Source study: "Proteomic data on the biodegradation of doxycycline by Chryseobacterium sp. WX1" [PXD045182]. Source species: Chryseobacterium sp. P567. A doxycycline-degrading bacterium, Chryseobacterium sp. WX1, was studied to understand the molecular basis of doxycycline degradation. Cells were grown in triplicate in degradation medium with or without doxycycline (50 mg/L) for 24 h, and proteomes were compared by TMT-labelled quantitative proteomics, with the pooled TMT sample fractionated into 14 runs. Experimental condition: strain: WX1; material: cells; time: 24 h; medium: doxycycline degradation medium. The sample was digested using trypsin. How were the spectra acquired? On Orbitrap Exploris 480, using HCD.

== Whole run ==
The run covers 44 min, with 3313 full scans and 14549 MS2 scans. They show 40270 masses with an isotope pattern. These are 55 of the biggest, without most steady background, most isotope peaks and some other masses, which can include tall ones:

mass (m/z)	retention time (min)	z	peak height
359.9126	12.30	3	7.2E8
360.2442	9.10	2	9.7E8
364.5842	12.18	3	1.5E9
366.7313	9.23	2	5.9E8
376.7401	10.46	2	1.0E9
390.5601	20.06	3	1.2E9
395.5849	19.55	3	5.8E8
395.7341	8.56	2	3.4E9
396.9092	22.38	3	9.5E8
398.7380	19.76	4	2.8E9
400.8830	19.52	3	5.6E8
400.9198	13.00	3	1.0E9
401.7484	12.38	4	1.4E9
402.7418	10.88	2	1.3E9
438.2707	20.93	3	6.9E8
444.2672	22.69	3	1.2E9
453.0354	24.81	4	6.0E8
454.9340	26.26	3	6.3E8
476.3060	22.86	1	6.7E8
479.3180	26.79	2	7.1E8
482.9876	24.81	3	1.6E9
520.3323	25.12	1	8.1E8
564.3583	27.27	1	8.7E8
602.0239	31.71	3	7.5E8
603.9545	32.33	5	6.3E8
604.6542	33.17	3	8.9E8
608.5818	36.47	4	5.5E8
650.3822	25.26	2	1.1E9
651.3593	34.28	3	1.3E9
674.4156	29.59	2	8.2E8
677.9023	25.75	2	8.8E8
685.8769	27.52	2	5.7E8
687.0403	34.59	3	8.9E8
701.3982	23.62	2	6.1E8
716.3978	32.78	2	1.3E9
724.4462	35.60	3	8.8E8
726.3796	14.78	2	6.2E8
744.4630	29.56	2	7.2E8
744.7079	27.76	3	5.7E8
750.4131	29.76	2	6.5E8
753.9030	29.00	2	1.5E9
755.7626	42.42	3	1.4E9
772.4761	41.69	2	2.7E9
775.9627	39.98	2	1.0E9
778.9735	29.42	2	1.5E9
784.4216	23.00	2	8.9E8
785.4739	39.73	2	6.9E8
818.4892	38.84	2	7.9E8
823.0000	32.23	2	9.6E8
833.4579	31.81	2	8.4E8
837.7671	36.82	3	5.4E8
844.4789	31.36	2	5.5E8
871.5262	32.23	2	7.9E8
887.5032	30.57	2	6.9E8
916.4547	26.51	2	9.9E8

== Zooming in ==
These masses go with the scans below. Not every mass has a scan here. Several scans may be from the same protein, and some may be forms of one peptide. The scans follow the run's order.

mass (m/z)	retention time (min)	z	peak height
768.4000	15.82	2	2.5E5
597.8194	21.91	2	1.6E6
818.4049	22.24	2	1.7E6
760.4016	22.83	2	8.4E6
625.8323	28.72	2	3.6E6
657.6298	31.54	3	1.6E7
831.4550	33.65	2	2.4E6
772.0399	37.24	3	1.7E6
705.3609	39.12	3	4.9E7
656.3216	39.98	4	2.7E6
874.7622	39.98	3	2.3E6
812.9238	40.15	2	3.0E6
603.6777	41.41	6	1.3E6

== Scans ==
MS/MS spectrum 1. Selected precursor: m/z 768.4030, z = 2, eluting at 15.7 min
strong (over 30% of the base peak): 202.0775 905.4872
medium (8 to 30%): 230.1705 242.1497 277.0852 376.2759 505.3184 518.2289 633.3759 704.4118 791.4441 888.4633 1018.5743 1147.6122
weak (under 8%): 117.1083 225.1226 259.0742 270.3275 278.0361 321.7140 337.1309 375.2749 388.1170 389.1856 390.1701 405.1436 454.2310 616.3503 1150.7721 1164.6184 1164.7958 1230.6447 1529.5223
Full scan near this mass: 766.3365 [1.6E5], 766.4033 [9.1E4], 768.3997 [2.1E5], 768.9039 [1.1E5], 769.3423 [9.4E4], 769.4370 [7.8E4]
First choice: LQM(ox)ELNSAQEK(tmt)
Estimated confidence: confident
Not ruled out: -
Fragment annotation: 225.1226: b2-NH3 | 230.1705: cleaved tag | 242.1497: b2 | 259.0742: internal M(ox)E-H2O | 277.0852: internal M(ox)E | 376.2759: y1 | 389.1856: b3 | 390.1701: internal M(ox)EL | 405.1436: internal QM(ox)E | 454.2310: b4-CH4SO | 505.3184: y2 | 518.2289: b4 | 616.3503: y3-NH3 | 633.3759: y3 | 704.4118: y4 | 791.4441: y5 | 888.4633: y6-NH3 | 905.4872: y6 | 1018.5743: y7 | 1147.6122: y8 | 1230.6447: y9-CH4SO

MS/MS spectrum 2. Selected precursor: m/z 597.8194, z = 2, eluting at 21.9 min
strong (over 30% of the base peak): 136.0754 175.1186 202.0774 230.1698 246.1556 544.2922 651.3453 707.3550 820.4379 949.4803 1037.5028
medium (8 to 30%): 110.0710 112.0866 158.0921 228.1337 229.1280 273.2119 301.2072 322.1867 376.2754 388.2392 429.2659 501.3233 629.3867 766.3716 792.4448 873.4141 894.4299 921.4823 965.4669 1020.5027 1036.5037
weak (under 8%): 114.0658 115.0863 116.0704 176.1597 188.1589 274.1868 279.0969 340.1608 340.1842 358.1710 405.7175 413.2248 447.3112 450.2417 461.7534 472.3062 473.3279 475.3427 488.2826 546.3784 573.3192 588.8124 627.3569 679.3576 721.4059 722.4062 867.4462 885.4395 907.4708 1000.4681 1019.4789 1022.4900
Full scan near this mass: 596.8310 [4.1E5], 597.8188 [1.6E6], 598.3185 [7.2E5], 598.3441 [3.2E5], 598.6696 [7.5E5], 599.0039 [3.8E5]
First choice: (tmt)-AQDYLEAR
Estimated confidence: probable
Not ruled out: -
Fragment annotation: 112.0866: immonium R-NH3 | 136.0754: immonium Y | 158.0921: y1-NH3 | 175.1186: y1 | 229.1280: y2-NH3 | 230.1698: cleaved tag | 246.1556: y2 | 273.2119: a1 | 279.0969: internal DY | 301.2072: b1 | 358.1710: y3-NH3 | 429.2659: b2 | 488.2826: y4 | 544.2922: b3 | 588.8124: parent-H2O²⁺ | 651.3453: y5 | 679.3576: a4 | 707.3550: b4 | 766.3716: y6 | 792.4448: a5 | 820.4379: b5 | 894.4299: y7 | 921.4823: a6 | 949.4803: b6

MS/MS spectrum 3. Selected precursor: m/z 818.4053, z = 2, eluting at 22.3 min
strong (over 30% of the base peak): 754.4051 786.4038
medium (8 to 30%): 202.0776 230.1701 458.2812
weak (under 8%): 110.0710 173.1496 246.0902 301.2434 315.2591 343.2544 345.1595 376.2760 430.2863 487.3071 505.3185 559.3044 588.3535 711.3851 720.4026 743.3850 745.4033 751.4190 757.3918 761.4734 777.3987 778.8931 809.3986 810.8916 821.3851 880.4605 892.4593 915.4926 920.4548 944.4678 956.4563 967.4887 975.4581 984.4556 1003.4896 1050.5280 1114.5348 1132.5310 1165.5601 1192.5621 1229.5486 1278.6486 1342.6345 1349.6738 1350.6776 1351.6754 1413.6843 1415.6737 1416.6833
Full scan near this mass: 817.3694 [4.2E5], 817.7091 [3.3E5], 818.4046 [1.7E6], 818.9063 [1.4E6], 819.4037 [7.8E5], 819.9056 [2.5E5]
First choice: (tmt)-IDM(ox)SEYM(ox)EK(tmt)
Estimated confidence: probable
Not ruled out: -
Fragment annotation: 230.1701: cleaved tag | 315.2591: a1 | 343.2544: b1 | 376.2760: y1 | 430.2863: a2 | 458.2812: b2 | 487.3071: y2-H2O | 505.3185: y2 | 588.3535: y3-CH4SO | 751.4190: y4-CH4SO | 757.3918: b5-CH4SO | 786.4038: parent-CH4SO²⁺ | 809.3986: parent-H2O²⁺ | 821.3851: b5 | 880.4605: y5-CH4SO | 920.4548: b6-CH4SO | 944.4678: y5 | 956.4563: a6 | 967.4887: y6-CH4SO | 984.4556: b6 | 1114.5348: y7-CH4SO | 1229.5486: y8-CH4SO

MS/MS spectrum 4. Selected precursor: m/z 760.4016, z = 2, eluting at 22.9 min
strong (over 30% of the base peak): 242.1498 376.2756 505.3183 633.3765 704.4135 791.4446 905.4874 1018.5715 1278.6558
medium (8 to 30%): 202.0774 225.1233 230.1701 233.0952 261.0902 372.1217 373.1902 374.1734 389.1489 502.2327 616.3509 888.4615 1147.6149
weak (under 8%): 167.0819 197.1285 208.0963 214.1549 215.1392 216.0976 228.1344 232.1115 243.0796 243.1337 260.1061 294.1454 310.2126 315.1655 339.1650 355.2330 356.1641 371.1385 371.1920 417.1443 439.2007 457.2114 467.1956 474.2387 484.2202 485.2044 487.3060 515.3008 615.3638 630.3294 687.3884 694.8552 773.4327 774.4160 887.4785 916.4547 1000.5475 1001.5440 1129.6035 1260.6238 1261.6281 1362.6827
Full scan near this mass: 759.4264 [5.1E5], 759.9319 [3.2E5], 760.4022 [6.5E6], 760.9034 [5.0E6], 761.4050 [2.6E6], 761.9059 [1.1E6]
Against scan 1, the neutral mass is about 16.00 Da lighter. Shared peaks include that scan's y1, y2, y3, y4, y5, y6, y7 and y8. Moved by the same mass: that scan's b3 to 373.1902, b4 to 502.2327.
First choice: LQMELNSAQEK(tmt)
Estimated confidence: confident
Not ruled out: -
Fragment annotation: 214.1549: a2 | 215.1392: internal EL-CO | 225.1233: b2-NH3 | 228.1344: internal LN | 230.1701: cleaved tag | 232.1115: internal QM-CO | 233.0952: internal ME-CO | 242.1498: b2 | 243.0796: internal ME-H2O | 243.1337: internal EL | 260.1061: internal QM | 261.0902: internal ME | 315.1655: internal LNS | 356.1641: b3-NH3 | 371.1385: internal QME-H2O | 373.1902: b3 | 374.1734: internal MEL | 376.2756: y1 | 389.1489: internal QME | 474.2387: a4 | 484.2202: b4-H2O | 485.2044: b4-NH3 | 487.3060: y2-H2O | 502.2327: b4 | 505.3183: y2 | 615.3638: y3-H2O | 616.3509: y3-NH3 | 633.3765: y3 | 687.3884: y4-NH3 | 694.8552: y10-H2O²⁺ | 704.4135: y4 | 773.4327: y5-H2O | 774.4160: y5-NH3 | 791.4446: y5 | 887.4785: y6-H2O | 888.4615: y6-NH3 | 905.4874: y6 | 1001.5440: y7-NH3 | 1018.5715: y7 | 1129.6035: y8-H2O | 1147.6149: y8 | 1261.6281: y9-NH3 | 1278.6558: y9

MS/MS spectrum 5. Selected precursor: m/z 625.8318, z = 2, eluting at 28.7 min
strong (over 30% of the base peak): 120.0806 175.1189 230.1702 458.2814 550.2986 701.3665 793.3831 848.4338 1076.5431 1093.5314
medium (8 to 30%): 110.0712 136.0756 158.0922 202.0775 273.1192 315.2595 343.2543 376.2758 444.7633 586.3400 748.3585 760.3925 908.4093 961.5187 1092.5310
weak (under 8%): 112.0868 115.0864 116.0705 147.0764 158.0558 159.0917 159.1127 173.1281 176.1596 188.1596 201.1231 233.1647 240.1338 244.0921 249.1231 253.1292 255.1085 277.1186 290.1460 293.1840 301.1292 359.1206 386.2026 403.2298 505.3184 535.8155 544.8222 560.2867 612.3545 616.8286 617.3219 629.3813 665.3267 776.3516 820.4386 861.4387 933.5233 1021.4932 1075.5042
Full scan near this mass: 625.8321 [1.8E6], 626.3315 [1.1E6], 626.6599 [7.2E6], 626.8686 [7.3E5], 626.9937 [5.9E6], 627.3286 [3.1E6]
First choice: (tmt)-IDQDFIDR
Estimated confidence: confident
Not ruled out: -
Fragment annotation: 112.0868: immonium R-NH3 | 120.0806: immonium F | 158.0922: y1-NH3 | 175.1189: y1 | 230.1702: cleaved tag | 244.0921: internal DQ | 273.1192: y2-NH3 | 290.1460: y2 | 315.2595: a1 | 343.2543: b1 | 359.1206: internal DQD | 386.2026: y3-NH3 | 403.2298: y3 | 458.2814: b2 | 550.2986: y4 | 586.3400: b3 | 616.8286: parent-H2O²⁺ | 617.3219: parent-NH3²⁺ | 665.3267: y5 | 701.3665: b4 | 776.3516: y6-NH3 | 793.3831: y6 | 820.4386: a5 | 848.4338: b5 | 908.4093: y7 | 933.5233: a6 | 961.5187: b6 | 1076.5431: b7

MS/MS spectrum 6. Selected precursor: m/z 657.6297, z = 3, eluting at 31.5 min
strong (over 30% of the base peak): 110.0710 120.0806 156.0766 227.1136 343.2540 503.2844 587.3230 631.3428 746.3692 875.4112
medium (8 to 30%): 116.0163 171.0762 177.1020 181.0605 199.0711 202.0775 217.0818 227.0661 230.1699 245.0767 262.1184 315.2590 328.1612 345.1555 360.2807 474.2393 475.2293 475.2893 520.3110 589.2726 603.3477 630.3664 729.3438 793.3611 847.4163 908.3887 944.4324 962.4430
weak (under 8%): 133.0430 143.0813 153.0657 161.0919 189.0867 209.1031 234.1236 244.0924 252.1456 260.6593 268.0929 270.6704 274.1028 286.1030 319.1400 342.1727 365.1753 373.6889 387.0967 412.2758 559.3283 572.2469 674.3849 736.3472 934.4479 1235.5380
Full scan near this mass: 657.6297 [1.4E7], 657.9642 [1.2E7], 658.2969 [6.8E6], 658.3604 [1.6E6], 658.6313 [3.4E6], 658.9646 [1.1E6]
First choice: (tmt)-LC(cam)QDESTDGFNFTAH
Estimated confidence: confident
Not ruled out: -
Fragment annotation: 110.0710: immonium H | 120.0806: immonium F | 133.0430: immonium C(cam) | 156.0766: y1 | 161.0919: internal ST-CO | 171.0762: internal ST-H2O | 189.0867: internal ST | 199.0711: internal ES-H2O | 209.1031: y2-H2O | 217.0818: internal ES | 227.0661: internal DE-H2O | 227.1136: y2 | 230.1699: cleaved tag | 234.1236: internal FN-CO | 244.0924: internal QD | 245.0767: internal DE | 262.1184: internal FN | 274.1028: internal TDG | 315.2590: a1 | 319.1400: internal GFN | 328.1612: y3 | 343.2540: b1 | 475.2293: y4 | 475.2893: a2 | 503.2844: b2 | 572.2469: y5-NH3 | 589.2726: y5 | 603.3477: a3 | 631.3428: b3 | 729.3438: b4-NH3 | 736.3472: y6 | 746.3692: b4 | 793.3611: y7 | 847.4163: a5 | 875.4112: b5 | 908.3887: y8 | 934.4479: a6 | 944.4324: b6-H2O | 962.4430: b6 | 1235.5380: b9

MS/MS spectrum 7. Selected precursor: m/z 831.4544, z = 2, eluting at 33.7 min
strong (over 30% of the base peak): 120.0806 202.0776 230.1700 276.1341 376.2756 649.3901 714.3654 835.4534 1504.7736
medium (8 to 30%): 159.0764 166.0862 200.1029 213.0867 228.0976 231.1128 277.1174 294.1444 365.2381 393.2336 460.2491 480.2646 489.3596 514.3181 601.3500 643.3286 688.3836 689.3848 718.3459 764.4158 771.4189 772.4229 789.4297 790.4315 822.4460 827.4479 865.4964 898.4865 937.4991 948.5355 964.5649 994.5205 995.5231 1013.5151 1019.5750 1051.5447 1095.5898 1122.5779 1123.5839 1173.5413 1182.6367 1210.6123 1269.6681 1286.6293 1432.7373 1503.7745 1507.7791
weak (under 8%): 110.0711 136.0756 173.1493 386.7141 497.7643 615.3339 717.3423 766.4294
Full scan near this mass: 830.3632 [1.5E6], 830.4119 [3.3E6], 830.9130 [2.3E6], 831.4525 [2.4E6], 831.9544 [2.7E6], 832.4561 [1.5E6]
First choice: (tmt)-YSYAIADC(cam)LK(tmt)
Estimated confidence: confident
Not ruled out: -
Fragment annotation: 136.0756: immonium Y | 230.1700: cleaved tag | 365.2381: a1 | 376.2756: y1 | 393.2336: b1 | 480.2646: b2 | 489.3596: y2 | 615.3339: a3 | 643.3286: b3 | 649.3901: y3 | 714.3654: b4 | 764.4158: y4 | 822.4460: parent-H2O²⁺ | 827.4479: b5 | 835.4534: y5 | 898.4865: b6 | 948.5355: y6 | 1013.5151: b7 | 1019.5750: y7 | 1173.5413: b8 | 1182.6367: y8 | 1269.6681: y9 | 1286.6293: b9

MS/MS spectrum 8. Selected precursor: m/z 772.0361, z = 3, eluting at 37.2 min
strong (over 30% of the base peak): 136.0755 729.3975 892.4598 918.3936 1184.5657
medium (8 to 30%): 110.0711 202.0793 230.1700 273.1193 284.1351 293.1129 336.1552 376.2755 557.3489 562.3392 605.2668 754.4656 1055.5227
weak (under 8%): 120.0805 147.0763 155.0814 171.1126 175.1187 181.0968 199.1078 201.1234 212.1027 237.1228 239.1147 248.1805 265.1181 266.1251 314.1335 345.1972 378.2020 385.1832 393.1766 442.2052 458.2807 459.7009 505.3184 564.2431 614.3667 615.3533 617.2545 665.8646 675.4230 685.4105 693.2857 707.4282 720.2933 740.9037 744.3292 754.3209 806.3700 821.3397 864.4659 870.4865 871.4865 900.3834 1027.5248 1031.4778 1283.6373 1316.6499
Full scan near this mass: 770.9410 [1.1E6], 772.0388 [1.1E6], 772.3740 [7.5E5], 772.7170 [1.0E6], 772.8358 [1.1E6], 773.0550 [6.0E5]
First choice: (tmt)-DIVGDYYEVLPTDYGTHQ
Estimated confidence: probable
Not ruled out: -
Fragment annotation: 110.0711: immonium H | 136.0755: immonium Y | 147.0763: y1 | 171.1126: internal PT-CO | 181.0968: internal PT-H2O | 199.1078: internal PT | 230.1700: cleaved tag | 239.1147: internal TH | 265.1181: internal YE-CO | 266.1251: y2-H2O | 284.1351: y2 | 293.1129: internal YE | 314.1335: internal PTD | 345.1972: b1 | 385.1832: y3 | 442.2052: y4 | 458.2807: b2 | 459.7009: y8²⁺ | 557.3489: b3 | 605.2668: y5 | 614.3667: b4 | 720.2933: y6 | 729.3975: b5 | 821.3397: y7 | 864.4659: a6 | 892.4598: b6 | 900.3834: y8-H2O | 918.3936: y8 | 1027.5248: a7 | 1031.4778: y9 | 1055.5227: b7 | 1184.5657: b8 | 1283.6373: b9

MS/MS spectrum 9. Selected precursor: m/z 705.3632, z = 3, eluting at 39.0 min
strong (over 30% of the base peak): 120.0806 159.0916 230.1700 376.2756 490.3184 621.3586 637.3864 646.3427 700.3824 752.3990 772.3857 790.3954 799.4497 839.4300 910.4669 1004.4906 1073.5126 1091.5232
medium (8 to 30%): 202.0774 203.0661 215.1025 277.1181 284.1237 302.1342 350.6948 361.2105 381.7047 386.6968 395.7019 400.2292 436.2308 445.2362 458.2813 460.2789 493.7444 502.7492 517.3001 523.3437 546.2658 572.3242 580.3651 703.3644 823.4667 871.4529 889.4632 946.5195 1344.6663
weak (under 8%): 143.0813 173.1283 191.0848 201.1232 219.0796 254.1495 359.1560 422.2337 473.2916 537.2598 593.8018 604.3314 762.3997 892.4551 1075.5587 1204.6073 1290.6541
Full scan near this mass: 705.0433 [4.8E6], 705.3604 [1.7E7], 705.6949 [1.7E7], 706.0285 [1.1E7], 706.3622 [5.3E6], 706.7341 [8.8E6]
First choice: (tmt)-MVGEGSVDSLASMMNK(tmt)
Estimated confidence: confident
Not ruled out: -
Fragment annotation: 173.1283: internal SL-CO | 191.0848: internal SM-CO | 201.1232: internal SL | 203.0661: internal DS | 215.1025: internal VD | 219.0796: internal SM | 230.1700: cleaved tag | 284.1237: internal SVD-H2O | 302.1342: internal SVD | 359.1560: internal GSVD | 361.2105: b1 | 376.2756: y1 | 460.2789: b2 | 473.2916: y2-NH3 | 490.3184: y2 | 517.3001: b3 | 604.3314: y3-NH3 | 621.3586: y3 | 646.3427: b4 | 703.3644: b5 | 752.3990: y4 | 762.3997: a6 | 772.3857: b6-H2O | 790.3954: b6 | 839.4300: y5 | 871.4529: b7-H2O | 889.4632: b7 | 892.4551: y6-H2O | 910.4669: y6 | 1004.4906: b8 | 1073.5126: b9-H2O | 1091.5232: b9 | 1204.6073: b10 | 1344.6663: b12-H2O

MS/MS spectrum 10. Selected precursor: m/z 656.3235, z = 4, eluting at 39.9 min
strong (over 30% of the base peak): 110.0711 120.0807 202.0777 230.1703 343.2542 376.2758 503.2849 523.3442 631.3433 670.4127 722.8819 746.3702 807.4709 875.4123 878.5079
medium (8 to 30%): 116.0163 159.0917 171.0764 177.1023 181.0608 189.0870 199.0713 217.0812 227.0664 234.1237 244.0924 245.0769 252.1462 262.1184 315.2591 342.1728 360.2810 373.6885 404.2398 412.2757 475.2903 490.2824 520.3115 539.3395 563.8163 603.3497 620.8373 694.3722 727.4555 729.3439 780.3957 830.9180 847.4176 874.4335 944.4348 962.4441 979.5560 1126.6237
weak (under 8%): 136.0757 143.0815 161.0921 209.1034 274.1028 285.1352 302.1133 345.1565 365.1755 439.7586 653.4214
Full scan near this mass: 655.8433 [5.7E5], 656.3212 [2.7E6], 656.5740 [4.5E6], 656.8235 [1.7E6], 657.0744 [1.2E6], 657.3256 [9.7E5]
Relative to scan 6, this peptide measures about 651.40 Da heavier. Recurring here: scan 6's b1, b2, b3, b4, b5 and b6. Moved by the same mass: that scan's y1 to 807.4709 (y4 here), y2 to 878.5079 (y5 here), y3 to 979.5560 (y6 here), y4 to 1126.6237 (y7 here).
First choice: (tmt)-LC(cam)QDESTDGFNFTAHFFK(tmt)
Estimated confidence: confident
Not ruled out: -
Fragment annotation: 110.0711: immonium H | 120.0807: immonium F | 161.0921: internal ST-CO | 171.0764: internal ST-H2O | 189.0870: internal ST | 199.0713: internal ES-H2O | 209.1034: internal AH | 217.0812: internal ES | 227.0664: internal DE-H2O | 230.1703: cleaved tag | 234.1237: internal FN-CO | 244.0924: internal QD | 245.0769: internal DE | 262.1184: internal FN | 274.1028: internal TDG | 285.1352: internal HF | 315.2591: a1 | 343.2542: b1 | 376.2758: y1 | 404.2398: y4²⁺ | 439.7586: y5²⁺ | 475.2903: a2 | 490.2824: y6²⁺ | 503.2849: b2 | 523.3442: y2 | 563.8163: y7²⁺ | 603.3497: a3 | 620.8373: y8²⁺ | 631.3433: b3 | 670.4127: y3 | 694.3722: y9²⁺ | 722.8819: y10²⁺ | 729.3439: b4-NH3 | 746.3702: b4 | 780.3957: y11²⁺ | 807.4709: y4 | 830.9180: y12²⁺ | 847.4176: a5 | 874.4335: y13²⁺ | 875.4123: b5 | 878.5079: y5 | 944.4348: b6-H2O | 962.4441: b6 | 979.5560: y6 | 1126.6237: y7

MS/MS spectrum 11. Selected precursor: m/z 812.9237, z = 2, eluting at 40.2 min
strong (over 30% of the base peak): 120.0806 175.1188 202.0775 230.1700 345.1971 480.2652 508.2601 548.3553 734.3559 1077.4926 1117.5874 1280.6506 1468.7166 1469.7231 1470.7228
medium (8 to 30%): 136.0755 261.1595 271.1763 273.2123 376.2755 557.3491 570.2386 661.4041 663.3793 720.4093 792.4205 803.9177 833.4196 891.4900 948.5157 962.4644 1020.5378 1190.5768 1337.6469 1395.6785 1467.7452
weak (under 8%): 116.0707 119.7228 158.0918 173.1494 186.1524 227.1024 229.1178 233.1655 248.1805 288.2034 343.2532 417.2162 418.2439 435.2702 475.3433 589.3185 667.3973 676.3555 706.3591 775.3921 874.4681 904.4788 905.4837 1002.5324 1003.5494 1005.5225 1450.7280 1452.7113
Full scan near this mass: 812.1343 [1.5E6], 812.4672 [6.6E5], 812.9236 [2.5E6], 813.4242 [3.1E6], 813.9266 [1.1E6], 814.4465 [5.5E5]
First choice: (tmt)-DYPEVEDLFIR
Estimated confidence: confident
Not ruled out: -
Fragment annotation: 120.0806: immonium F | 136.0755: immonium Y | 158.0918: y1-NH3 | 175.1188: y1 | 227.1024: internal PE | 229.1178: internal EV | 230.1700: cleaved tag | 233.1655: internal LF-CO | 261.1595: internal LF | 271.1763: y2-NH3 | 288.2034: y2 | 345.1971: b1 | 418.2439: y3-NH3 | 435.2702: y3 | 480.2652: a2 | 508.2601: b2 | 548.3553: y4 | 570.2386: internal PEVED | 663.3793: y5 | 706.3591: a4 | 734.3559: b4 | 775.3921: y6-NH3 | 792.4205: y6 | 803.9177: parent-H2O²⁺ | 833.4196: b5 | 874.4681: y7-NH3 | 891.4900: y7 | 962.4644: b6 | 1002.5324: y8-H2O | 1020.5378: y8 | 1077.4926: b7 | 1117.5874: y9 | 1190.5768: b8 | 1280.6506: y10 | 1337.6469: b9 | 1450.7280: b10

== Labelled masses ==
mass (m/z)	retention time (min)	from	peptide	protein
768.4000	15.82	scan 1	LQM(ox)ELNSAQEK(tmt)	ATP-dependent Clp protease ATP-binding subunit (A0A411DS13)
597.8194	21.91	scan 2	(tmt)-AQDYLEAR	ATP-dependent Clp protease ATP-binding subunit (A0A411DS13)
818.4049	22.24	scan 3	(tmt)-IDM(ox)SEYM(ox)EK(tmt)	ATP-dependent Clp protease ATP-binding subunit (A0A411DS13)
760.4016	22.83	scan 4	LQMELNSAQEK(tmt)	ATP-dependent Clp protease ATP-binding subunit (A0A411DS13)
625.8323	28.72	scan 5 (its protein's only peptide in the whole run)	(tmt)-IDQDFIDR	RsmB/NOP family class I SAM-dependent RNA methyltransferase (A0A411DQ27) (rests on one peptide)
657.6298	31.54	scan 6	(tmt)-LC(cam)QDESTDGFNFTAH	GNAT family N-acetyltransferase (A0A411DMJ9)
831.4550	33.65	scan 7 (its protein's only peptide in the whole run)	(tmt)-YSYAIADC(cam)LK(tmt)	aroQ (rests on one peptide)
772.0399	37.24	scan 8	(tmt)-DIVGDYYEVLPTDYGTHQ	GNAT family N-acetyltransferase (A0A411DMJ9)
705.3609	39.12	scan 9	(tmt)-MVGEGSVDSLASMMNK(tmt)	GNAT family N-acetyltransferase (A0A411DMJ9)
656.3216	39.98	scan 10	(tmt)-LC(cam)QDESTDGFNFTAHFFK(tmt)	GNAT family N-acetyltransferase (A0A411DMJ9)
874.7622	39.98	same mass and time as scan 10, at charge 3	(tmt)-LC(cam)QDESTDGFNFTAHFFK(tmt)	GNAT family N-acetyltransferase (A0A411DMJ9)
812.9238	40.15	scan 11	(tmt)-DYPEVEDLFIR	GNAT family N-acetyltransferase (A0A411DMJ9)
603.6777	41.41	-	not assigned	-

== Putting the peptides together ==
- Scans 1, 2, 3 and 4: 3 peptides of ATP-dependent Clp protease ATP-binding subunit (EU348_18980, A0A411DS13, Chryseobacterium indologenes). These scans cover residues 455-462, 471-481 and 594-602 of its 844 residues.
- Scans 6, 8, 9, 10 and 11: 5 peptides of GNAT family N-acetyltransferase (EU348_10545, A0A411DMJ9, Chryseobacterium indologenes). These scans cover residues 382-399, 483-493, 690-707 and 739-754 of its 802 residues.